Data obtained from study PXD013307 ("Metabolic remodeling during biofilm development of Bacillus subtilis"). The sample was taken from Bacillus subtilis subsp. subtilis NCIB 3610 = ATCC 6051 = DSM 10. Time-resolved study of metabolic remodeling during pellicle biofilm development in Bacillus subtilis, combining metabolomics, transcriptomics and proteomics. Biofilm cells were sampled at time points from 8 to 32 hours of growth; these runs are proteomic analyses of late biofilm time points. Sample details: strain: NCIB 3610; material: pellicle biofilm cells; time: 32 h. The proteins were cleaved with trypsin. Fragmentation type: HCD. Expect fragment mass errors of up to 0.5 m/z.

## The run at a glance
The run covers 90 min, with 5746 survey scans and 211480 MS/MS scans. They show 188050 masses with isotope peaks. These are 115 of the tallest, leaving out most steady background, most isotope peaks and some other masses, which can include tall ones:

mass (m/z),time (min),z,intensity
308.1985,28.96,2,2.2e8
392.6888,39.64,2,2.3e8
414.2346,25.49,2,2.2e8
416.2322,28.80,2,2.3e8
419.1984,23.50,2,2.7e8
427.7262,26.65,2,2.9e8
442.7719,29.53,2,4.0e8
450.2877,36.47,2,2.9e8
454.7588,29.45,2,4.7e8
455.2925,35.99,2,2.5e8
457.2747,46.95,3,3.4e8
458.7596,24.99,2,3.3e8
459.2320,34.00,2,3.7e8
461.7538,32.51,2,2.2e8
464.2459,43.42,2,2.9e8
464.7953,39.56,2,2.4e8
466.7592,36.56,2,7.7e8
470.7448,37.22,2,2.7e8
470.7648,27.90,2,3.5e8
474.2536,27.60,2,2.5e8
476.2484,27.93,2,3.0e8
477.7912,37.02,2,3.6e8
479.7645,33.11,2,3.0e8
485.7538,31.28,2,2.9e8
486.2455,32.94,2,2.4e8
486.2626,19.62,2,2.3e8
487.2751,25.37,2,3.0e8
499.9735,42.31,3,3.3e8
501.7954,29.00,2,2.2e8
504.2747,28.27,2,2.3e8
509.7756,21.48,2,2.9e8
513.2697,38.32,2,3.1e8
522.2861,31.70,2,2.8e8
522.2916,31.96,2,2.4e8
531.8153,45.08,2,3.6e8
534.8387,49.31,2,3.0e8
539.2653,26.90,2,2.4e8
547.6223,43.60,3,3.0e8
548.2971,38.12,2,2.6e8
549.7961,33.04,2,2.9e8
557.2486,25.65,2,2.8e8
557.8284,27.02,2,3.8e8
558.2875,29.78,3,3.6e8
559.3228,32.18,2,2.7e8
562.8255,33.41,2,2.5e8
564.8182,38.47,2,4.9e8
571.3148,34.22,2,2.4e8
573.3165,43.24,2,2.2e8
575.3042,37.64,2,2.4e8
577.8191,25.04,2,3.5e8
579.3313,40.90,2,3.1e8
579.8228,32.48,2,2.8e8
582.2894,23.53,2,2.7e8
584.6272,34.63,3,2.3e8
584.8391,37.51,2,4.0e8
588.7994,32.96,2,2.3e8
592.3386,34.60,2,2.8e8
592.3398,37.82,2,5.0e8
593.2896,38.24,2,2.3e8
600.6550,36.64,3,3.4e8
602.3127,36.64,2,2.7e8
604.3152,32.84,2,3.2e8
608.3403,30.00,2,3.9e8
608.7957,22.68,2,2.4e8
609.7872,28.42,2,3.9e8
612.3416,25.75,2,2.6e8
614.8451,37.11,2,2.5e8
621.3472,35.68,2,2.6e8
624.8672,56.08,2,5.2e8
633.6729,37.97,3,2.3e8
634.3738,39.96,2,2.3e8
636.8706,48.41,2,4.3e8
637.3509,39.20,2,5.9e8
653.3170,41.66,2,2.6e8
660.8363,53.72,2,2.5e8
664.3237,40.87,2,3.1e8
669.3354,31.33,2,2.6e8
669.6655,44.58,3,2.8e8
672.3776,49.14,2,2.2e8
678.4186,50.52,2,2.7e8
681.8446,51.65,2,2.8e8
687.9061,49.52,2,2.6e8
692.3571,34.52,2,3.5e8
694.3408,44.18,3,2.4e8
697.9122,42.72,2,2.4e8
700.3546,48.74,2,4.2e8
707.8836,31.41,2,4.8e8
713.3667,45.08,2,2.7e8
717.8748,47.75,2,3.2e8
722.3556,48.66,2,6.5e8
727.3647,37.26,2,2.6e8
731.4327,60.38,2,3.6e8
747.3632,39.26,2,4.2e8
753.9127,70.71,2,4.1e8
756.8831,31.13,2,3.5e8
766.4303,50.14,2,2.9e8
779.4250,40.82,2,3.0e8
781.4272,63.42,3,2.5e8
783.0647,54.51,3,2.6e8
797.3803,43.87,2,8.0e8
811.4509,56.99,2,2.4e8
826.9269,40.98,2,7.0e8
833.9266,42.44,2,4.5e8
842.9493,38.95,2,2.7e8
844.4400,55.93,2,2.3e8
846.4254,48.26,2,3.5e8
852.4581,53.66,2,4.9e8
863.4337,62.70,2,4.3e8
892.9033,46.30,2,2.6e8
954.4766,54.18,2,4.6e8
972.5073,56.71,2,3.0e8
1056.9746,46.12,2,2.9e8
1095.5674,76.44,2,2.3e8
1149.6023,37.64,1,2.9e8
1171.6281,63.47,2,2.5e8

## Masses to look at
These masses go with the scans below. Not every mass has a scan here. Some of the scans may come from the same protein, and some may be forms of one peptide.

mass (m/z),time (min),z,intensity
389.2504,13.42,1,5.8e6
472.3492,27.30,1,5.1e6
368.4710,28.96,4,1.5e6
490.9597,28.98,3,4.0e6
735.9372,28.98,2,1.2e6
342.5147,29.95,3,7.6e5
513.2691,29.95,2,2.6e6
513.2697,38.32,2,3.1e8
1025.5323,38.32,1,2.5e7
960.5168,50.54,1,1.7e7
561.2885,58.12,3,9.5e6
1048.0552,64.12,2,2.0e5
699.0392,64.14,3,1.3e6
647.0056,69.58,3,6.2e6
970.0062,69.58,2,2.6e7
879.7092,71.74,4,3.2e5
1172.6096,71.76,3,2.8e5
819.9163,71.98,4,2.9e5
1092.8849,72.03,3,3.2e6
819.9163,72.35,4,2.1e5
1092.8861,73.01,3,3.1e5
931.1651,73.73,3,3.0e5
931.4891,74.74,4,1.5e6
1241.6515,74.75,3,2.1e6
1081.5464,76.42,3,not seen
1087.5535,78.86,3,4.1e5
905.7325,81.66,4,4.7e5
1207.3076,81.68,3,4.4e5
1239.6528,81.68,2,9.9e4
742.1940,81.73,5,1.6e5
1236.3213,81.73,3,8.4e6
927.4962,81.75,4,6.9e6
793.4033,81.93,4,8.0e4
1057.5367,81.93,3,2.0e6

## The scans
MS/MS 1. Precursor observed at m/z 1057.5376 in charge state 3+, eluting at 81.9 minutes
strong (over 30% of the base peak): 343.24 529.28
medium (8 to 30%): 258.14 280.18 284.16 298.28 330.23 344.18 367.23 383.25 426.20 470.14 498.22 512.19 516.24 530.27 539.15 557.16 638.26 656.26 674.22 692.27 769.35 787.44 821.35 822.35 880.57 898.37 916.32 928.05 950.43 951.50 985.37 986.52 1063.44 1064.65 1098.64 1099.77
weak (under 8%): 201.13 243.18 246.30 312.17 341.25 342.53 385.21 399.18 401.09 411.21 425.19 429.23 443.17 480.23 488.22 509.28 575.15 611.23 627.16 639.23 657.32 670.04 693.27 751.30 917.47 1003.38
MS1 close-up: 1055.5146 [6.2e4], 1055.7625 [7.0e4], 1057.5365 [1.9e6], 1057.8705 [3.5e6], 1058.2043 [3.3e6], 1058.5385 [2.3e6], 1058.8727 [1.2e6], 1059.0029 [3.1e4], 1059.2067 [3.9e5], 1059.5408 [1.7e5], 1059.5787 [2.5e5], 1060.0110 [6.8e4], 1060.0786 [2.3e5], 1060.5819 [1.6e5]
What each peak is:
246.30,y2 +VK
343.24,y3 +P
529.28,y4 +W
692.27,y5 +Y
821.35,y6 +E
411.21,y6^2+
950.43,y7 +E
1063.44,y8 +L
928.05,y15^2+
258.14,b3 +SAV
488.22,b5 +TE
575.15,b6 +S
674.22,b7 +V
787.44,b8 +L
1003.38,b10 +ES
512.19,y4-NH3
341.25,b4-H2O
470.14,b5-H2O
557.16,b6-H2O
656.26,b7-H2O
769.35,b8-H2O
898.37,b9-H2O
985.37,b10-H2O
916.32,b9 or b18^2+
530.27,y4 isotope
657.32,b7-H2O isotope
693.27,y5 isotope
822.35,y6 isotope
951.50,y7 isotope
986.52,b10-H2O isotope
What it could be:
- SAVTESVLESIISPVTMSEFLEEYWPVK: confident, 99%
From: Uncharacterized protein YxbC (yxbC, P46327)

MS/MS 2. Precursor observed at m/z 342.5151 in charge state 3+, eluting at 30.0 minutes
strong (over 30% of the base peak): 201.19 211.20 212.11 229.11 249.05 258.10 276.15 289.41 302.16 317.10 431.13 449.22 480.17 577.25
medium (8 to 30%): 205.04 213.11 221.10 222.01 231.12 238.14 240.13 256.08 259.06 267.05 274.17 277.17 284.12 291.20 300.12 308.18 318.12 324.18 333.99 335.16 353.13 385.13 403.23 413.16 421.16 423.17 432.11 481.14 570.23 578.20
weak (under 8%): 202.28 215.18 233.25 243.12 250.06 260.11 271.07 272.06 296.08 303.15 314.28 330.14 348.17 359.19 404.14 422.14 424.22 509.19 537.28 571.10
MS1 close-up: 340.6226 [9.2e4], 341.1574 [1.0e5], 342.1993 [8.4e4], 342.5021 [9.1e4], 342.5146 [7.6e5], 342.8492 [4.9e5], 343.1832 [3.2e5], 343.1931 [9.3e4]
What each peak is:
276.15,y2 +EK
423.17,y3 +F
212.11,y3^2+
480.17,y4 +G
577.25,y5 +P
289.41,y5^2+
249.05,b2 +FT
449.22,b4 +SI
302.16,b6^2+ +PG
231.12,b2-H2O
221.10,a2
424.22,y3 isotope
481.14,y4 isotope
578.20,y5 isotope
What it could be:
- FTSIPGFEK: confident, 99%
From: Uncharacterized protein YxbC (yxbC, P46327)

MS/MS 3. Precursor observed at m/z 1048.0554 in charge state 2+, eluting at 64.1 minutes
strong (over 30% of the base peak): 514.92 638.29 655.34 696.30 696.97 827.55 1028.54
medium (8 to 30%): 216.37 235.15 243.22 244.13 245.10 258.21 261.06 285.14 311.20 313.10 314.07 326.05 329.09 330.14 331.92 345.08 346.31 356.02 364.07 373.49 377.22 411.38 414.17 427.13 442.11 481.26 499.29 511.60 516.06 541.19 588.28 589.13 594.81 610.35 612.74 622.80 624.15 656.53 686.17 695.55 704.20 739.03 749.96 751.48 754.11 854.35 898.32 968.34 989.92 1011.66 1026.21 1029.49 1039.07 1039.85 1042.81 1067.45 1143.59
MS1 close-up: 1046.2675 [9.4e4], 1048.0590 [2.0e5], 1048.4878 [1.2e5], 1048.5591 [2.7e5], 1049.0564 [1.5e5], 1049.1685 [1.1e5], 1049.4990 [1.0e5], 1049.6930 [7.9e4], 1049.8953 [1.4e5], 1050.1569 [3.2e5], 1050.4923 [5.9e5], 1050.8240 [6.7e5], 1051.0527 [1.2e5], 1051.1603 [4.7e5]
What each peak is:
655.34,y5
1028.54,y8 +LFI
1143.59,y9 +D
622.80,y10^2+ +T
696.30,y11^2+ +F
827.55,y13^2+ +FD
313.10,b4
442.11,b5 +E
589.13,b6 +F
704.20,b7 +D
1067.45,b10 +FTD
638.29,y5-NH3
686.17,b7-H2O
285.14,a4
414.17,a5
1039.07,prec-H2O^2+
656.53,y5 isotope
1029.49,y8 isotope
What it could be:
- GAALEFDFTDLFIPQVRR: probable, 90%
From: Uncharacterized protein YxbC (yxbC, P46327)

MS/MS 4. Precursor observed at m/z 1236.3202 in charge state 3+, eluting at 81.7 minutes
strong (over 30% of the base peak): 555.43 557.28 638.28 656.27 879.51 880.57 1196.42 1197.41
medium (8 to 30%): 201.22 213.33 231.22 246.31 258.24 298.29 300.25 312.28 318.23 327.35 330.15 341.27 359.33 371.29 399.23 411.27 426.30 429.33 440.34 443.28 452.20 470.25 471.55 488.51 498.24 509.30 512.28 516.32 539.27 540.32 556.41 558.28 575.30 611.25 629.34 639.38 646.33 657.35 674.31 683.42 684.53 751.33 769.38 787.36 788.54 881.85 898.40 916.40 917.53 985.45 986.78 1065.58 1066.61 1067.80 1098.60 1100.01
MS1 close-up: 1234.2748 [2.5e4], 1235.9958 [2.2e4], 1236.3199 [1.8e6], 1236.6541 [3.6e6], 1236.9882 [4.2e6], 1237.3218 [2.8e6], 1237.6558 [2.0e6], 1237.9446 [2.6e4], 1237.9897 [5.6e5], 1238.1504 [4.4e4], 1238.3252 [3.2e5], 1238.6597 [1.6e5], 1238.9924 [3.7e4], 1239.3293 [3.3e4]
Relative to scan 1, this peptide measures about 536.35 Da heavier. Shared peaks include scan 1's b3, b6, b7 and b8. Shifted by that mass, divided by the ion's charge: that scan's y3 to 879.51 (y8 here), y4 to 1065.58 (y9 here), y15^2+ to 1196.42 (y20^2+ here).
What each peak is:
555.43,y5
683.42,y6 +K
879.51,y8 +PV
1065.58,y9 +W
1196.42,y20^2+
258.24,b3 +SAV
575.30,b6 +TES
674.31,b7 +V
787.36,b8 +L
557.28,b6-H2O
656.27,b7-H2O
769.38,b8-H2O
898.40,b9-H2O
985.45,b10-H2O
646.33,a7
440.34,y8^2+ or y4-H2O
916.40,b9 or b18^2+
556.41,y5 isotope
558.28,b6-H2O isotope
657.35,b7-H2O isotope
684.53,y6 isotope
What it could be:
- SAVTESVLESIISPVTMSEFLEEYWPVKPLVAR: probable, 90%
From: Uncharacterized protein YxbC (yxbC, P46327)

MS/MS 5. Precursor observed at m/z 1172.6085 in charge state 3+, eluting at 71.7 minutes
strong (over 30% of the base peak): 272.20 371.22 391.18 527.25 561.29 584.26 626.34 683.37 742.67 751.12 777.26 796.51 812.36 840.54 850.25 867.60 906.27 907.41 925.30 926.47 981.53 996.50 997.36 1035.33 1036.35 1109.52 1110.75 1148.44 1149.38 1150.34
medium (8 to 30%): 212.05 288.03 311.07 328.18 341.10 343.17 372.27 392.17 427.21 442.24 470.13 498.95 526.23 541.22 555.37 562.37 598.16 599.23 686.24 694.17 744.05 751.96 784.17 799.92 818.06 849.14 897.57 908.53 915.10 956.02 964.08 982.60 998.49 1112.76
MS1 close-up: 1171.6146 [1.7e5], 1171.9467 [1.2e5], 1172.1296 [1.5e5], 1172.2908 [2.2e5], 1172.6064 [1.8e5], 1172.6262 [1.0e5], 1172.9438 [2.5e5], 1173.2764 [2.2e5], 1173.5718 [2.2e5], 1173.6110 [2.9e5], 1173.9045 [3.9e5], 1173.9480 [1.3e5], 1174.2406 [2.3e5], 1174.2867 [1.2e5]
What each peak is:
391.18,y3 +TDR
561.29,y5 +GI
777.26,y7 +SE
906.27,y8 +E
1035.33,y9 +E
1148.44,y10 +I
470.13,b4
599.23,b5 +E
812.36,b7 +NV
925.30,b8 +L
996.50,b9 +A
498.95,b9^2+
1109.52,b10 +I
555.37,b10^2+
849.14,b15^2+
964.08,b17^2+ +MV
907.41,b8-H2O
442.24,a4
908.53,b8-H2O isotope
926.47,b8 isotope
1036.35,y9 isotope
1149.38,y10 isotope
What it could be:
- VRTLENVLAIYNNPVMVVGDAVIEESEGITDR: confident, 99%
From: Uncharacterized protein YxbC (yxbC, P46327)

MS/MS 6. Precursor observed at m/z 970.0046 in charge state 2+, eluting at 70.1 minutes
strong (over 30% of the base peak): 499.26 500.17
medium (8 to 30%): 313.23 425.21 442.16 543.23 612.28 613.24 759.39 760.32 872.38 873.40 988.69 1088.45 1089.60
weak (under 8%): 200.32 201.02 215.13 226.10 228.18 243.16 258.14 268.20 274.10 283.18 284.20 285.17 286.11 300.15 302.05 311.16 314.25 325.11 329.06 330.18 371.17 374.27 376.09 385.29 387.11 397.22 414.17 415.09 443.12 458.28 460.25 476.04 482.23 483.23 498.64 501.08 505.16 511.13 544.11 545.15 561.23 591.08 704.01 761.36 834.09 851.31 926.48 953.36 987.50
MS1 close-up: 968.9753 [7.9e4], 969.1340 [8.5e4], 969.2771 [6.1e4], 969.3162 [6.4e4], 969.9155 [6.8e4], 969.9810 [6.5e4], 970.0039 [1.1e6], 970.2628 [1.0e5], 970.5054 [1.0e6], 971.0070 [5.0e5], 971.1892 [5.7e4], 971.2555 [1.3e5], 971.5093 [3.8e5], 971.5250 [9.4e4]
Compared with scan 3, this peptide measures about 156.10 Da lighter. The peaks in common include that scan's b4 and b5. Shifted by that mass: that scan's y5 to 499.26 (y4 here), y8 to 872.38 (y7 here), y9 to 987.50 (y8 here).
What each peak is:
274.10,y2 +VR
499.26,y4 +PQ
612.28,y5 +I
759.39,y6 +F
872.38,y7 +L
987.50,y8 +D
1088.45,y9 +T
313.23,b4
442.16,b5 +E
851.31,b8 +FDF
482.23,y4-NH3
285.17,a4
414.17,a5
561.23,a6
443.12,b5 isotope
500.17,y4 isotope
613.24,y5 isotope
What it could be:
- GAALEFDFTDLFIPQVR: confident, 99%
From: Uncharacterized protein YxbC (yxbC, P46327)

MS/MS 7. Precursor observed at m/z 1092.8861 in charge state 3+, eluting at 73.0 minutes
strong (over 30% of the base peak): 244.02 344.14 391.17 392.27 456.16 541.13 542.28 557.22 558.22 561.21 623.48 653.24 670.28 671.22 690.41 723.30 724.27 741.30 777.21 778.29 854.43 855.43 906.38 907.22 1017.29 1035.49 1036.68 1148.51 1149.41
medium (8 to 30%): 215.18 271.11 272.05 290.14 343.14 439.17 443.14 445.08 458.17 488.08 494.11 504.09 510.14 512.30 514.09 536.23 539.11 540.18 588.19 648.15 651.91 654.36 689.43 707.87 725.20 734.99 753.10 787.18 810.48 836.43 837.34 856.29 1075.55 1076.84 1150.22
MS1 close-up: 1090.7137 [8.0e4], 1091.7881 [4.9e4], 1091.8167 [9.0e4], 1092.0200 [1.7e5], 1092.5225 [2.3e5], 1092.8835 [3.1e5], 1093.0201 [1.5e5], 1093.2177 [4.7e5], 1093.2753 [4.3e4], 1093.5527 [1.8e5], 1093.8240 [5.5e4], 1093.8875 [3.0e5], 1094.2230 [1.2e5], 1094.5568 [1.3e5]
Compared with scan 5, the neutral mass is about 239.17 Da lighter. The peaks in common include that scan's y3, y5, y7, y8, y9 and y10.
What each peak is:
290.14,y2 +DR
391.17,y3 +T
504.09,y4 +I
561.21,y5 +G
690.41,y6 +E
777.21,y7 +S
906.38,y8 +E
1035.49,y9 +E
1148.51,y10 +I
215.18,b2 +TL
344.14,b3 +E
458.17,b4 +N
557.22,b5 +V
670.28,b6 +L
741.30,b7 +A
854.43,b8 +I
855.43,b8 isotope
1036.68,y9 isotope
1149.41,y10 isotope
What it could be:
- TLENVLAIYNNPVM[+15.9949]VVGDAVIEESEGITDR: confident, 99%
From: Uncharacterized protein YxbC (yxbC, P46327)

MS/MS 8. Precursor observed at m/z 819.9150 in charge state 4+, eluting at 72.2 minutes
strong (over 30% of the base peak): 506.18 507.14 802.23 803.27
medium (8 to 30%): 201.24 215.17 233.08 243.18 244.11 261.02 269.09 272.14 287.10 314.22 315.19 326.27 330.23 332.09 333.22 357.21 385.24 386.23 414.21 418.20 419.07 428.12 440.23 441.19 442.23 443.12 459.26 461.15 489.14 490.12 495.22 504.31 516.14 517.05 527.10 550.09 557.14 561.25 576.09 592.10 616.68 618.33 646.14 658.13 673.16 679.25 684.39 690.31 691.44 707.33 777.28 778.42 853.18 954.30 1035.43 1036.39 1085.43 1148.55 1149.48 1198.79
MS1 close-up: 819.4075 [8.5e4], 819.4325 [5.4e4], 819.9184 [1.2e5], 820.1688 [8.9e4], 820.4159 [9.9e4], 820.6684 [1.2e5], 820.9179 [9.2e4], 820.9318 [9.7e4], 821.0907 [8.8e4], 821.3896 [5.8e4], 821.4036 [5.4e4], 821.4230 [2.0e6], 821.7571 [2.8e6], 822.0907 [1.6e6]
The same neutral mass as scan 7, in a different charge state. Recurring here: that scan's b2, y4, y5, y6, y7, y9 and y10.
What each peak is:
504.31,y4
561.25,y5 +G
690.31,y6 +E
777.28,y7 +S
1035.43,y9 +EE
1148.55,y10 +I
215.17,b2 +TL
272.14,y2-H2O
691.44,y6 isotope
1036.39,y9 isotope
What it could be:
- TLENVLAIYNNPVM[+15.9949]VVGDAVIEESEGITDR: probable, 90%
From: Uncharacterized protein YxbC (yxbC, P46327)

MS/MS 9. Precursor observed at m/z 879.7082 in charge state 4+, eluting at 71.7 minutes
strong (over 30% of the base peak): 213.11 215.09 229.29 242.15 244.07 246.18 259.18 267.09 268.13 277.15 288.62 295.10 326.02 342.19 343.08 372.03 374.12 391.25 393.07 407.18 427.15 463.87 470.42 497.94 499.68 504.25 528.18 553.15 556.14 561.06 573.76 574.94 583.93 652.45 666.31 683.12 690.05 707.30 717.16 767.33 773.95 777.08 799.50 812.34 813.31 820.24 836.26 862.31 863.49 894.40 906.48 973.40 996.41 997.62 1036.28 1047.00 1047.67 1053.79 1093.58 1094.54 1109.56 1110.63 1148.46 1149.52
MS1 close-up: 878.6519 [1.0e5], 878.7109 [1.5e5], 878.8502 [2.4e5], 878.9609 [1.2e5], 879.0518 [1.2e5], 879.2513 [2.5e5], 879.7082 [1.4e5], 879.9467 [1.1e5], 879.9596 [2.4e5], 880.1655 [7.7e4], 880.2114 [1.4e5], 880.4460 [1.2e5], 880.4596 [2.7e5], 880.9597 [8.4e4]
Same neutral mass as scan 5, in a different charge state and at about the same time. Recurring here: that scan's b4, b7, b9, b10, y3, y8 and y10.
What each peak is:
391.25,y3 +TDR
504.25,y4 +I
906.48,y8
1148.46,y10 +IE
470.42,b4
812.34,b7 +ENV
996.41,b9 +LA
1109.56,b10 +I
What it could be:
- VRTLENVLAIYNNPVMVVGDAVIEESEGITDR: probable, 90%
From: Uncharacterized protein YxbC (yxbC, P46327)

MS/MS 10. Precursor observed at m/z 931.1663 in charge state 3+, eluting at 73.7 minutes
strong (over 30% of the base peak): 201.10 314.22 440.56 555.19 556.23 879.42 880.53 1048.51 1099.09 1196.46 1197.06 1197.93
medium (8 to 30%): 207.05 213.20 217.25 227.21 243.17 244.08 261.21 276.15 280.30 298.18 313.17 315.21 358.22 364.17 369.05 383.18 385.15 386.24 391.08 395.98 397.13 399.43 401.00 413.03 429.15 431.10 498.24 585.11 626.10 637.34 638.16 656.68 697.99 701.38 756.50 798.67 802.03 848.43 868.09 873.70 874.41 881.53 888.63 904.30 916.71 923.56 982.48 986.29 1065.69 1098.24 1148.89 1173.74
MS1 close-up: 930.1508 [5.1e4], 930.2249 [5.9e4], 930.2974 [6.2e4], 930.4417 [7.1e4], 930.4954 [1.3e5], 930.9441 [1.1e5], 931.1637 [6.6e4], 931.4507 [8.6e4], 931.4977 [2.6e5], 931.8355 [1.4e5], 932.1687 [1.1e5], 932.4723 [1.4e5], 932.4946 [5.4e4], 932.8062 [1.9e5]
Relative to scan 4, this peptide measures about 915.46 Da lighter. Recurring here: scan 4's y5, y8, y9 and y20^2+.
What each peak is:
555.19,y5
879.42,y8 +PVK
440.56,y8^2+
1065.69,y9 +W
874.41,y14^2+
982.48,y16^2+ +SE
1098.24,y18^2+ +TM
1196.46,y20^2+ +PV
201.10,b2 +SI
314.22,b3 +I
401.00,b4 +S
498.24,b5 +P
383.18,b4-H2O
What it could be:
- SIISPVTMSEFLEEYWPVKPLVAR: confident, 99%
From: Uncharacterized protein YxbC (yxbC, P46327)

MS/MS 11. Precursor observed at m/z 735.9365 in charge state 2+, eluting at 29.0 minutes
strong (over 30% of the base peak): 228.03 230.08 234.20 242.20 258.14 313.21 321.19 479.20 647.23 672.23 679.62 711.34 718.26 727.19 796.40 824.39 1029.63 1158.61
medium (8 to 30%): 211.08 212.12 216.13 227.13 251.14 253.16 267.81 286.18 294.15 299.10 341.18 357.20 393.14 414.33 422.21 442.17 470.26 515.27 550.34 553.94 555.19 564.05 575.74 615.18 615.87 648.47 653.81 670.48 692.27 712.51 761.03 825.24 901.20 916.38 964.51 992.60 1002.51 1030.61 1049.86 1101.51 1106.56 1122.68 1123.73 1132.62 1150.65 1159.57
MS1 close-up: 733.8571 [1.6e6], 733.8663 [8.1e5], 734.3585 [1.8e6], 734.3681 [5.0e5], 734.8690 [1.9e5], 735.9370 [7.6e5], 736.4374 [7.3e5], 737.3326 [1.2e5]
What each peak is:
234.20,y2 +SK
321.19,y3 +S
422.21,y4 +T
479.20,y5 +G
550.34,y6 +A
647.23,y7 +P
916.38,y9 +RL
1029.63,y10 +L
515.27,y10^2+
1158.61,y11 +E
679.62,y13^2+ +KA
242.20,b2 +LK
313.21,b3 +A
442.17,b4 +E
555.19,b5 +L
711.34,b6 +R
824.39,b7 +L
992.60,b9 +PA
1150.65,b11 +GT
216.13,y2-H2O
1132.62,b11-H2O
414.33,a4
1122.68,a11
727.19,prec-H2O^2+
712.51,b6 isotope
825.24,b7 isotope
1030.61,y10 isotope
1159.57,y11 isotope
What it could be:
- LKAELRLPAGTSSK: confident, 99%
From: Uncharacterized protein YxbC (yxbC, P46327)

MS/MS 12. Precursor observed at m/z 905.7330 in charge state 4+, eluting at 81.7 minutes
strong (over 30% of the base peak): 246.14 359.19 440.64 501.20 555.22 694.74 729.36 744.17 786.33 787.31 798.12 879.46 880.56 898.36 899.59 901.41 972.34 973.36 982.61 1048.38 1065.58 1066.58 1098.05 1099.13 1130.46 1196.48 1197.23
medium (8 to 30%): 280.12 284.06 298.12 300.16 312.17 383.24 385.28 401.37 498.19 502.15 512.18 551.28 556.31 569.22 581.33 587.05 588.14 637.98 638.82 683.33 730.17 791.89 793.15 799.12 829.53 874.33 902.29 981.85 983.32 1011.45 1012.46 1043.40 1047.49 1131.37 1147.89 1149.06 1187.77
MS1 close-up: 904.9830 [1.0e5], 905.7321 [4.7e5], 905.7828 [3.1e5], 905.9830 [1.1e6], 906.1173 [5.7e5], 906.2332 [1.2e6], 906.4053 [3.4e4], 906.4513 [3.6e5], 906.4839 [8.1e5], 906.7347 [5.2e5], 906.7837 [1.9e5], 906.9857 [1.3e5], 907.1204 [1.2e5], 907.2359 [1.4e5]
Against scan 4, this peptide measures about 87.04 Da lighter. Recurring here: that scan's y5, y6, y8 and y9. Shifted by that mass: that scan's b7 to 587.05 (b6 here).
What each peak is:
246.14,y2 +AR
555.22,y5 +PLV
683.33,y6 +K
879.46,y8 +PV
1065.58,y9 +W
981.85,y16^2+
1098.05,y18^2+ +TM
1147.89,y19^2+ +V
587.05,b6
569.22,b6-H2O
898.36,b9-H2O
829.53,b16^2+ or b8
1011.45,b10-H2O or b19^2+
1047.49,y17^2+ or y9-H2O
1196.48,b22^2+ or y20^2+
901.41,prec-H2O^4+
1066.58,y9 isotope
What it could be:
- AVTESVLESIISPVTMSEFLEEYWPVKPLVAR: confident, 99%
From: Uncharacterized protein YxbC (yxbC, P46327)

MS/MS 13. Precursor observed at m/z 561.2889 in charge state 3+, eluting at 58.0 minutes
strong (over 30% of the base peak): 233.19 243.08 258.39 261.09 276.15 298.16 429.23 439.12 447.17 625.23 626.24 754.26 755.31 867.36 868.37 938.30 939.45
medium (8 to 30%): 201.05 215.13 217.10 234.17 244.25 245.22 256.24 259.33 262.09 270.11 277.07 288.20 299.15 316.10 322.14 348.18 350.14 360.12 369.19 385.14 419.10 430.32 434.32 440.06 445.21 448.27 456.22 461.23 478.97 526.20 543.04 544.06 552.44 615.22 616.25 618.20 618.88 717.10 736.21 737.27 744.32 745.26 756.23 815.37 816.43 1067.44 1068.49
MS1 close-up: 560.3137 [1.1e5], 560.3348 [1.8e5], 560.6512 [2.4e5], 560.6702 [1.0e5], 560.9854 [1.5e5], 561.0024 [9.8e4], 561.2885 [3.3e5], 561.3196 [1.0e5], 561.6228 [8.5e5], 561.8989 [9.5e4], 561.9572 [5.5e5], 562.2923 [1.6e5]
What each peak is:
276.15,y2 +EK
439.12,y3 +Y
625.23,y4 +W
754.26,y5 +E
867.36,y6 +L
434.32,y6^2+
938.30,y7 +A
1067.44,y8 +E
618.20,y10^2+ +PA
261.09,b2 +FL
360.12,b3 +V
447.17,b4 +S
615.22,b6 +PA
744.32,b7 +E
815.37,b8 +A
243.08,b2-H2O
429.23,b4-H2O
526.20,b5-H2O
233.19,a2
440.06,y3 isotope
448.27,b4 isotope
What it could be:
- FLVSPAEALEWYEK: confident, 99%
From: Uncharacterized protein YxbC (yxbC, P46327)

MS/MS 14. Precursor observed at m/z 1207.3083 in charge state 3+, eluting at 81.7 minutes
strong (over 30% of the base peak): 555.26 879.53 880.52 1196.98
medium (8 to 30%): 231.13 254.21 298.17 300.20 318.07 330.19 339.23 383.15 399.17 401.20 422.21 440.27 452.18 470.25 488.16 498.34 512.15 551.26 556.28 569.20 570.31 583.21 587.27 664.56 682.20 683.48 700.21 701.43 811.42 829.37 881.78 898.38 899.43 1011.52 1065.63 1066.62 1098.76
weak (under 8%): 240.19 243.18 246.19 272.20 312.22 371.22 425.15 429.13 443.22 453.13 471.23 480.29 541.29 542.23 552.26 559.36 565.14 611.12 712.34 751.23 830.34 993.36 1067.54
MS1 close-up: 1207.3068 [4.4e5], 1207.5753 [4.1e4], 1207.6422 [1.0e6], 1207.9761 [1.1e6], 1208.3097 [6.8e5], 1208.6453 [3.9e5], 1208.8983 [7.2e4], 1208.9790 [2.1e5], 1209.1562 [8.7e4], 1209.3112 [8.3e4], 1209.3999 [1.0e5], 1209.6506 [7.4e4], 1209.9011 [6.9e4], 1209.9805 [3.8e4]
Same neutral mass as scan 12, at another charge and at about the same time. Shared peaks include scan 12's b6, y2, y5, y6, y8 and y9.
What each peak is:
246.19,y2 +AR
555.26,y5 +PLV
683.48,y6 +K
879.53,y8 +PV
1065.63,y9 +W
272.20,b3 +AVT
401.20,b4 +E
488.16,b5 +S
587.27,b6 +V
700.21,b7 +L
829.37,b8 +E
1196.98,b22^2+
254.21,b3-H2O
383.15,b4-H2O
470.25,b5-H2O
569.20,b6-H2O
811.42,b8-H2O
898.38,b9-H2O
559.36,a6
440.27,y4-H2O or y8^2+
471.23,b5-H2O isotope
556.28,y5 isotope
570.31,b6-H2O isotope
830.34,b8 isotope
899.43,b9-H2O isotope
1066.62,y9 isotope
What it could be:
- AVTESVLESIISPVTMSEFLEEYWPVKPLVAR: probable, 90%
From: Uncharacterized protein YxbC (yxbC, P46327)

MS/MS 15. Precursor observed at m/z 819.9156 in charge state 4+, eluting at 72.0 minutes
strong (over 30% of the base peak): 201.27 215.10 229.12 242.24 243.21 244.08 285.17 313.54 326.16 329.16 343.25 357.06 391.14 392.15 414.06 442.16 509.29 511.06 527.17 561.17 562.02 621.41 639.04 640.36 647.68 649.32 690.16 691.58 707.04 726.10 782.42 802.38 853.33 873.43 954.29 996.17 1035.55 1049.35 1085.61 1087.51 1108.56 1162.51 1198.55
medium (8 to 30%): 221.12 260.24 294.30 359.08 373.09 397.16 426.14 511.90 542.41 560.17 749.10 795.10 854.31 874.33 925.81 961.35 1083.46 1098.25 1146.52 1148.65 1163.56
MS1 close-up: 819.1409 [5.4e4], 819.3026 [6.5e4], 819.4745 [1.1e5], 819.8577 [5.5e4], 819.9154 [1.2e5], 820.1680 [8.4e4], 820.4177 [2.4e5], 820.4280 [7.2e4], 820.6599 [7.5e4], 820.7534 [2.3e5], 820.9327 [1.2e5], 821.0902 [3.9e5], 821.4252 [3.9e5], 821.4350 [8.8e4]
Same precursor as scan 8 and at about the same time. Shared peaks include that scan's b2, y5, y6, y9 and y10.
What each peak is:
391.14,y3 +TDR
561.17,y5 +GI
690.16,y6 +E
1035.55,y9 +EES
1148.65,y10 +I
215.10,b2 +TL
373.09,y3-H2O
795.10,b14^2+ or y15^2+
What it could be:
- TLENVLAIYNNPVM[+15.9949]VVGDAVIEESEGITDR: probable, 90%
From: Uncharacterized protein YxbC (yxbC, P46327)

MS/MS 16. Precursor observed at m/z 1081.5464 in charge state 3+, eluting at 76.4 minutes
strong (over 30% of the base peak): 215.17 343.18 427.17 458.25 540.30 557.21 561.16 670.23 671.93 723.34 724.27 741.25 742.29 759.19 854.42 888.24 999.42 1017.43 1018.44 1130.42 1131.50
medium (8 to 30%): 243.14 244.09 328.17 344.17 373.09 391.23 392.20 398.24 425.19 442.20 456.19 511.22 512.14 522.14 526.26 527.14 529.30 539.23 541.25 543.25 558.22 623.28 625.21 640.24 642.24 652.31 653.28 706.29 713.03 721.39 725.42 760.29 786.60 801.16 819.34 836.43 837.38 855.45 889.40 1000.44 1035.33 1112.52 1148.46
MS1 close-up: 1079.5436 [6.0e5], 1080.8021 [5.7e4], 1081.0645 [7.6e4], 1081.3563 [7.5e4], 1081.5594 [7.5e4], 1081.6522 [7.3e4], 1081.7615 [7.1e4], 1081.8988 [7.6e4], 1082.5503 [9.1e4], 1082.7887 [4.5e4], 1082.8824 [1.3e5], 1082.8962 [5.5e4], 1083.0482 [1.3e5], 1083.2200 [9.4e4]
What each peak is: none
What it could be: no confident match

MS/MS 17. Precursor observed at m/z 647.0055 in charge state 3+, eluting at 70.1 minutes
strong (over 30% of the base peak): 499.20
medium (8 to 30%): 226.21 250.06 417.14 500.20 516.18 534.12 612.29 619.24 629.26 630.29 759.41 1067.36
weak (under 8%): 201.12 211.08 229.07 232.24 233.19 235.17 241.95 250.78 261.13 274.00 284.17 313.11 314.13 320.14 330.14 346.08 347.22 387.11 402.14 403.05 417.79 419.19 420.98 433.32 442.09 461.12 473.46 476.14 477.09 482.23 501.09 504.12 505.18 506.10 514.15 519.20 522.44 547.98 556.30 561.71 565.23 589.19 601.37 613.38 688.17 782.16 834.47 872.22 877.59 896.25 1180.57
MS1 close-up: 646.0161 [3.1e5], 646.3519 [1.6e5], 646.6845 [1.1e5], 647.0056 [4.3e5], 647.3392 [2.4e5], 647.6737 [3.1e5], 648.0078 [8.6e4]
Same neutral mass as scan 6, in a different charge state and at about the same time. Shared peaks include scan 6's b4, b5, y4, y5 and y6.
What each peak is:
402.14,y3 +QVR
499.20,y4 +P
250.06,y4^2+
612.29,y5 +I
759.41,y6 +F
313.11,b4
442.09,b5 +E
589.19,b6 +F
1067.36,b10
534.12,b10^2+
1180.57,b11 +L
482.23,y4-NH3
417.14,b8-H2O^2+
500.20,y4 isotope
613.38,y5 isotope
What it could be:
- GAALEFDFTDLFIPQVR: confident, 99%
From: Uncharacterized protein YxbC (yxbC, P46327)

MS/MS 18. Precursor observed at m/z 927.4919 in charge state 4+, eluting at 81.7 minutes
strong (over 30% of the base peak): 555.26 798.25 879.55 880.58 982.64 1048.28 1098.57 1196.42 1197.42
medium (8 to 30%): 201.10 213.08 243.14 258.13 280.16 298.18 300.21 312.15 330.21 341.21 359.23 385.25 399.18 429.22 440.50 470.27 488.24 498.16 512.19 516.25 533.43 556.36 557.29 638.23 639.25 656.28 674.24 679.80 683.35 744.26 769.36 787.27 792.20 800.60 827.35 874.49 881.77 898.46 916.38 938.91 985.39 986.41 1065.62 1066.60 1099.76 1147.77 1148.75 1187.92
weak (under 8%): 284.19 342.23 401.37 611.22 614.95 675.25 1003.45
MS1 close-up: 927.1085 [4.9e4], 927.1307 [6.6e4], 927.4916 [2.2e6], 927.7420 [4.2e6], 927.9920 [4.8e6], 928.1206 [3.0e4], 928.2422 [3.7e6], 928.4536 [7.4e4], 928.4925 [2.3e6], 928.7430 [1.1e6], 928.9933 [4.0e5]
The same neutral mass as scan 4, in a different charge state and at about the same time. Shared peaks include that scan's b3, b7, b8, y5, y6, y8, y9 and y20^2+.
What each peak is:
555.26,y5
683.35,y6 +K
879.55,y8 +PV
1065.62,y9 +W
533.43,y9^2+
614.95,y10^2+ +Y
800.60,y13^2+ +LEE
1147.77,y19^2+
1196.42,y20^2+ +P
258.13,b3 +SAV
359.23,b4 +T
488.24,b5 +E
674.24,b7 +SV
787.27,b8 +L
1003.45,b10 +ES
341.21,b4-H2O
470.27,b5-H2O
656.28,b7-H2O
769.36,b8-H2O
898.46,b9-H2O
985.39,b10-H2O
798.25,y20^3+ or b16-H2O^2+
916.38,b9 or b18^2+
556.36,y5 isotope
880.58,y8 isotope
986.41,b10-H2O isotope
1066.60,y9 isotope
What it could be:
- SAVTESVLESIISPVTMSEFLEEYWPVKPLVAR: confident, 99%
From: Uncharacterized protein YxbC (yxbC, P46327)

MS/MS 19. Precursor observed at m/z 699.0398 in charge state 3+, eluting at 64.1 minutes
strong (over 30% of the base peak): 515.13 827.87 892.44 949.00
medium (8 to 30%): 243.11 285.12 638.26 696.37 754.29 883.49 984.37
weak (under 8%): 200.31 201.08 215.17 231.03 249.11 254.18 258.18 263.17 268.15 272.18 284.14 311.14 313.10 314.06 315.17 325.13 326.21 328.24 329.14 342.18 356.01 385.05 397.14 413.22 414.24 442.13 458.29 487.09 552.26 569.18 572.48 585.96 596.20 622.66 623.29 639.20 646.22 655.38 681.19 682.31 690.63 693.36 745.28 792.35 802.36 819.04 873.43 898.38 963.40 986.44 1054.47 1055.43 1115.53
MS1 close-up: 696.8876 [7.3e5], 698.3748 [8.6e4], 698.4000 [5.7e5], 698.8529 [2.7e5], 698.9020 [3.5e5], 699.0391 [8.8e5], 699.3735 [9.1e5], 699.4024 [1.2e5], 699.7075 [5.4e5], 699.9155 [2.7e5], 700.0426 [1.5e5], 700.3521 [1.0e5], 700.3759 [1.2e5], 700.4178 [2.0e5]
Same neutral mass as scan 3, in a different charge state and at about the same time. Recurring here: that scan's b5, y11^2+ and y13^2+.
What each peak is:
515.13,y8^2+
572.48,y9^2+ +D
696.37,y11^2+ +FT
754.29,y12^2+ +D
827.87,y13^2+ +F
892.44,y14^2+ +E
949.00,y15^2+ +L
984.37,y16^2+ +A
442.13,b5
638.26,y5-NH3
285.12,a4
639.20,y5-NH3 isotope
What it could be:
- GAALEFDFTDLFIPQVRR: confident, 99%
From: Uncharacterized protein YxbC (yxbC, P46327)

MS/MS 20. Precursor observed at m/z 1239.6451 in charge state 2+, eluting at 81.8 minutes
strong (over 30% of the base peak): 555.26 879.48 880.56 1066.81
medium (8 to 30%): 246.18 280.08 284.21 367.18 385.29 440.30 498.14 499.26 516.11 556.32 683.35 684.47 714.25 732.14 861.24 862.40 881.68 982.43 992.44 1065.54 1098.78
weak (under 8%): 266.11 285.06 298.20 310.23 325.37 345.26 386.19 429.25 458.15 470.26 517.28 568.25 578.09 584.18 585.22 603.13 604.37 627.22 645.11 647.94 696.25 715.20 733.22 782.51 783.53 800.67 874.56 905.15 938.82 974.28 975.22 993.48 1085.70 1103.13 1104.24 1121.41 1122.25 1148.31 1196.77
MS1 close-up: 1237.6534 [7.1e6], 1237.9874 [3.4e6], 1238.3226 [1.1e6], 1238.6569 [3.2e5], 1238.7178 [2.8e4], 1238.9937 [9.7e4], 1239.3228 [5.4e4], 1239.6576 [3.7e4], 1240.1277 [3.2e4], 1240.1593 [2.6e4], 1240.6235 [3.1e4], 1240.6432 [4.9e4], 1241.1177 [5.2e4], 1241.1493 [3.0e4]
Relative to scan 10, the neutral mass is about 313.20 Da lighter. Shared peaks include scan 10's y5, y8, y9 and y16^2+.
What each peak is:
246.18,y2 +AR
345.26,y3 +V
458.15,y4 +L
555.26,y5 +P
683.35,y6 +K
782.51,y7 +V
879.48,y8 +P
1065.54,y9 +W
982.43,y16^2+
284.21,b3 +SPV
385.29,b4 +T
516.11,b5 +M
603.13,b6 +S
732.14,b7 +E
992.44,b9 +FL
1121.41,b10 +E
440.30,y4-H2O
862.40,y8-NH3
266.11,b3-H2O
367.18,b4-H2O
498.14,b5-H2O
585.22,b6-H2O
714.25,b7-H2O
861.24,b8-H2O
974.28,b9-H2O
386.19,b4 isotope
517.28,b5 isotope
556.32,y5 isotope
684.47,y6 isotope
715.20,b7-H2O isotope
733.22,b7 isotope
880.56,y8 isotope
993.48,b9 isotope
What it could be:
- SPVTMSEFLEEYWPVKPLVAR: confident, 99%
From: Uncharacterized protein YxbC (yxbC, P46327)

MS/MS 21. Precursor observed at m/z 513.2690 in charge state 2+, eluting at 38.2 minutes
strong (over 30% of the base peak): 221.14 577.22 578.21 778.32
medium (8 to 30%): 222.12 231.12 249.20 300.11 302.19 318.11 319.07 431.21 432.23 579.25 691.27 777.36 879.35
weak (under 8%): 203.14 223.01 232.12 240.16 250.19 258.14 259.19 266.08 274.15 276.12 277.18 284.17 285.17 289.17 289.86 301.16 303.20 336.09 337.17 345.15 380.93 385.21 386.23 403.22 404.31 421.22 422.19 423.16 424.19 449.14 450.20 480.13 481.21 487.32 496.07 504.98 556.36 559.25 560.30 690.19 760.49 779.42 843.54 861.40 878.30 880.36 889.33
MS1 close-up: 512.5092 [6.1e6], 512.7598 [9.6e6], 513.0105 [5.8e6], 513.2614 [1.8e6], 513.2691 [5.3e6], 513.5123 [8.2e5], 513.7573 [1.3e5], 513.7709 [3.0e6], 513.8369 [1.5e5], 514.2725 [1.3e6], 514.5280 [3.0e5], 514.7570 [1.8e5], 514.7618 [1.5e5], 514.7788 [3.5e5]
Same neutral mass as scan 2, at another charge, but 8 min later. Shared peaks include that scan's b2, b4, y2, y3, y4 and y5.
What each peak is:
276.12,y2 +EK
423.16,y3 +F
480.13,y4 +G
577.22,y5 +P
777.36,y7 +SI
249.20,b2 +FT
336.09,b3 +S
449.14,b4 +I
879.35,b8
258.14,y2-H2O
559.25,y5-H2O
560.30,y5-NH3
231.12,b2-H2O
318.11,b3-H2O
431.21,b4-H2O
221.14,a2
421.22,a4
880.36,b8 isotope
What it could be:
- FTSIPGFEK: confident, 99%
From: Uncharacterized protein YxbC (yxbC, P46327)

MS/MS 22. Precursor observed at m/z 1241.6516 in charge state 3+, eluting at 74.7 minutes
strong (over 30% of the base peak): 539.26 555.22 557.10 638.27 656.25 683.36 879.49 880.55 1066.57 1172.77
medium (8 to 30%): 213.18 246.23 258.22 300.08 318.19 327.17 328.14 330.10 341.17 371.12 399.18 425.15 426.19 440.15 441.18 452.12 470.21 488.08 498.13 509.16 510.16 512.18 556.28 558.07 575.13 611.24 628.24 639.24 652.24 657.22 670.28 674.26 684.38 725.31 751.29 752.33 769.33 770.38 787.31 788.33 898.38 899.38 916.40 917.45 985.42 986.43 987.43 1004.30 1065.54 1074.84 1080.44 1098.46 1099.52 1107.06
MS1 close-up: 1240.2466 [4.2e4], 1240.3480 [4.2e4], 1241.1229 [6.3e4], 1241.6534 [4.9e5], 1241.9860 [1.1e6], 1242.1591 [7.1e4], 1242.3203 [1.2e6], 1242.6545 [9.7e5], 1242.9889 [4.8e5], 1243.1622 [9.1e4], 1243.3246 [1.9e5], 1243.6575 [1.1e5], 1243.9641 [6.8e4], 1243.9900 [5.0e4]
Against scan 4, this peptide measures about 15.99 Da heavier. Shared peaks include that scan's b6, b7, b8, y5, y6, y8 and y9.
What each peak is:
555.22,y5
683.36,y6 +K
879.49,y8 +PV
1065.54,y9 +W
488.08,b5
575.13,b6 +S
674.26,b7 +V
787.31,b8 +L
916.40,b9 +E
441.18,y4-NH3
557.10,b6-H2O
656.25,b7-H2O
769.33,b8-H2O
898.38,b9-H2O
985.42,b10-H2O
1098.46,b11-H2O
440.15,y4-H2O or y8^2+
556.28,y5 isotope
558.07,b6-H2O isotope
657.22,b7-H2O isotope
684.38,y6 isotope
788.33,b8 isotope
880.55,y8 isotope
899.38,b9-H2O isotope
1099.52,b11-H2O isotope
What it could be:
- SAVTESVLESIISPVTM[+15.9949]SEFLEEYWPVKPLVAR: probable, 90%
From: Uncharacterized protein YxbC (yxbC, P46327)

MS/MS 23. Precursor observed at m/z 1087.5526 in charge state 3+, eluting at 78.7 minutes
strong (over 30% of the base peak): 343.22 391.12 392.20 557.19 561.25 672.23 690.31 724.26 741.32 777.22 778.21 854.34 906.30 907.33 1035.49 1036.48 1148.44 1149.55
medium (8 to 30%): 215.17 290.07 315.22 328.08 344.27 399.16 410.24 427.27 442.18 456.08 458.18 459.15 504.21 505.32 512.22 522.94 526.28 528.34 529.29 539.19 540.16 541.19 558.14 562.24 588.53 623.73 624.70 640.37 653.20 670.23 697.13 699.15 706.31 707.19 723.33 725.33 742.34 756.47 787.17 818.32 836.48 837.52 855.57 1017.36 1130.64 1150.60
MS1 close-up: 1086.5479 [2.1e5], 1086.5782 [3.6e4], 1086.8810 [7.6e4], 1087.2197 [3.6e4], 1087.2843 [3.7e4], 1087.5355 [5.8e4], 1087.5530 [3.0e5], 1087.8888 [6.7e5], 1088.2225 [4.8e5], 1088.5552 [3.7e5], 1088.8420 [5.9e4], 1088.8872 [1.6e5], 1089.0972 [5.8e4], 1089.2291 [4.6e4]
Against scan 8, the neutral mass is about 15.99 Da lighter. Recurring here: scan 8's b2, y4, y5, y6, y7, y9 and y10.
What each peak is:
290.07,y2 +DR
391.12,y3 +T
504.21,y4 +I
561.25,y5 +G
690.31,y6 +E
777.22,y7 +S
906.30,y8 +E
1035.49,y9 +E
1148.44,y10 +I
215.17,b2 +TL
458.18,b4 +EN
557.19,b5 +V
670.23,b6 +L
741.32,b7 +A
854.34,b8 +I
539.19,b5-H2O
723.33,b7-H2O
724.26,b7-NH3
1017.36,y9-H2O or b9
392.20,y3 isotope
562.24,y5 isotope
725.33,b7-NH3 isotope
742.34,b7 isotope
778.21,y7 isotope
907.33,y8 isotope
1036.48,y9 isotope
1149.55,y10 isotope
What it could be:
- TLENVLAIYNNPVMVVGDAVIEESEGITDR: confident, 99%
From: Uncharacterized protein YxbC (yxbC, P46327)

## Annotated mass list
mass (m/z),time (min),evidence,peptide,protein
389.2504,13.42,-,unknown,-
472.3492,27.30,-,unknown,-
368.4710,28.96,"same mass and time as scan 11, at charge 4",LKAELRLPAGTSSK,yxbC
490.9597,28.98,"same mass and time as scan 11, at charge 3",LKAELRLPAGTSSK,yxbC
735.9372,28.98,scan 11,LKAELRLPAGTSSK,yxbC
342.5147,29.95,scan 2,FTSIPGFEK,yxbC
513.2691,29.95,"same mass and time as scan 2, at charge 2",FTSIPGFEK,yxbC
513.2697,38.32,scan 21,FTSIPGFEK,yxbC
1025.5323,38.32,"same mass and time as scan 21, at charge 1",FTSIPGFEK,yxbC
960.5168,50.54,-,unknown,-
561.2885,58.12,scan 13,FLVSPAEALEWYEK,yxbC
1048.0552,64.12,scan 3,GAALEFDFTDLFIPQVRR,yxbC
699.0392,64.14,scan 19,GAALEFDFTDLFIPQVRR,yxbC
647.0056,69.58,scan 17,GAALEFDFTDLFIPQVR,yxbC
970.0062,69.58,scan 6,GAALEFDFTDLFIPQVR,yxbC
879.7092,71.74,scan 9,VRTLENVLAIYNNPVMVVGDAVIEESEGITDR,yxbC
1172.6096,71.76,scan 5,VRTLENVLAIYNNPVMVVGDAVIEESEGITDR,yxbC
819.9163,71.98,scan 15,TLENVLAIYNNPVM[+15.9949]VVGDAVIEESEGITDR,yxbC
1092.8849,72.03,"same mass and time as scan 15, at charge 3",TLENVLAIYNNPVM[+15.9949]VVGDAVIEESEGITDR,yxbC
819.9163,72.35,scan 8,TLENVLAIYNNPVM[+15.9949]VVGDAVIEESEGITDR,yxbC
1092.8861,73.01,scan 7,TLENVLAIYNNPVM[+15.9949]VVGDAVIEESEGITDR,yxbC
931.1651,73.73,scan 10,SIISPVTMSEFLEEYWPVKPLVAR,yxbC
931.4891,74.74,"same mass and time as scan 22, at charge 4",SAVTESVLESIISPVTM[+15.9949]SEFLEEYWPVKPLVAR,yxbC
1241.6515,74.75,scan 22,SAVTESVLESIISPVTM[+15.9949]SEFLEEYWPVKPLVAR,yxbC
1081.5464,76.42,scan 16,unknown,-
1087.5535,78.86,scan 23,TLENVLAIYNNPVMVVGDAVIEESEGITDR,yxbC
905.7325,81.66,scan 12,AVTESVLESIISPVTMSEFLEEYWPVKPLVAR,yxbC
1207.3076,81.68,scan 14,AVTESVLESIISPVTMSEFLEEYWPVKPLVAR,yxbC
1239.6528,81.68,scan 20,SPVTMSEFLEEYWPVKPLVAR,yxbC
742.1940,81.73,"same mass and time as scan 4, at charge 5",SAVTESVLESIISPVTMSEFLEEYWPVKPLVAR,yxbC
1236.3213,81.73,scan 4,SAVTESVLESIISPVTMSEFLEEYWPVKPLVAR,yxbC
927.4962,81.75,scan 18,SAVTESVLESIISPVTMSEFLEEYWPVKPLVAR,yxbC
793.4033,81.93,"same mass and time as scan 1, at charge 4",SAVTESVLESIISPVTMSEFLEEYWPVK,yxbC
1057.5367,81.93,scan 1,SAVTESVLESIISPVTMSEFLEEYWPVK,yxbC

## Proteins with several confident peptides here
- Scans 1, 2, 3, 4, 5, 6, 7, 8, 9, 10, 11, 12, 13, 14, 15, 17, 18, 19, 20, 21, 22 and 23: 12 peptides of Uncharacterized protein YxbC (yxbC, P46327). These scans cover residues 2-34, 40-112 and 117-130 of its 330 residues.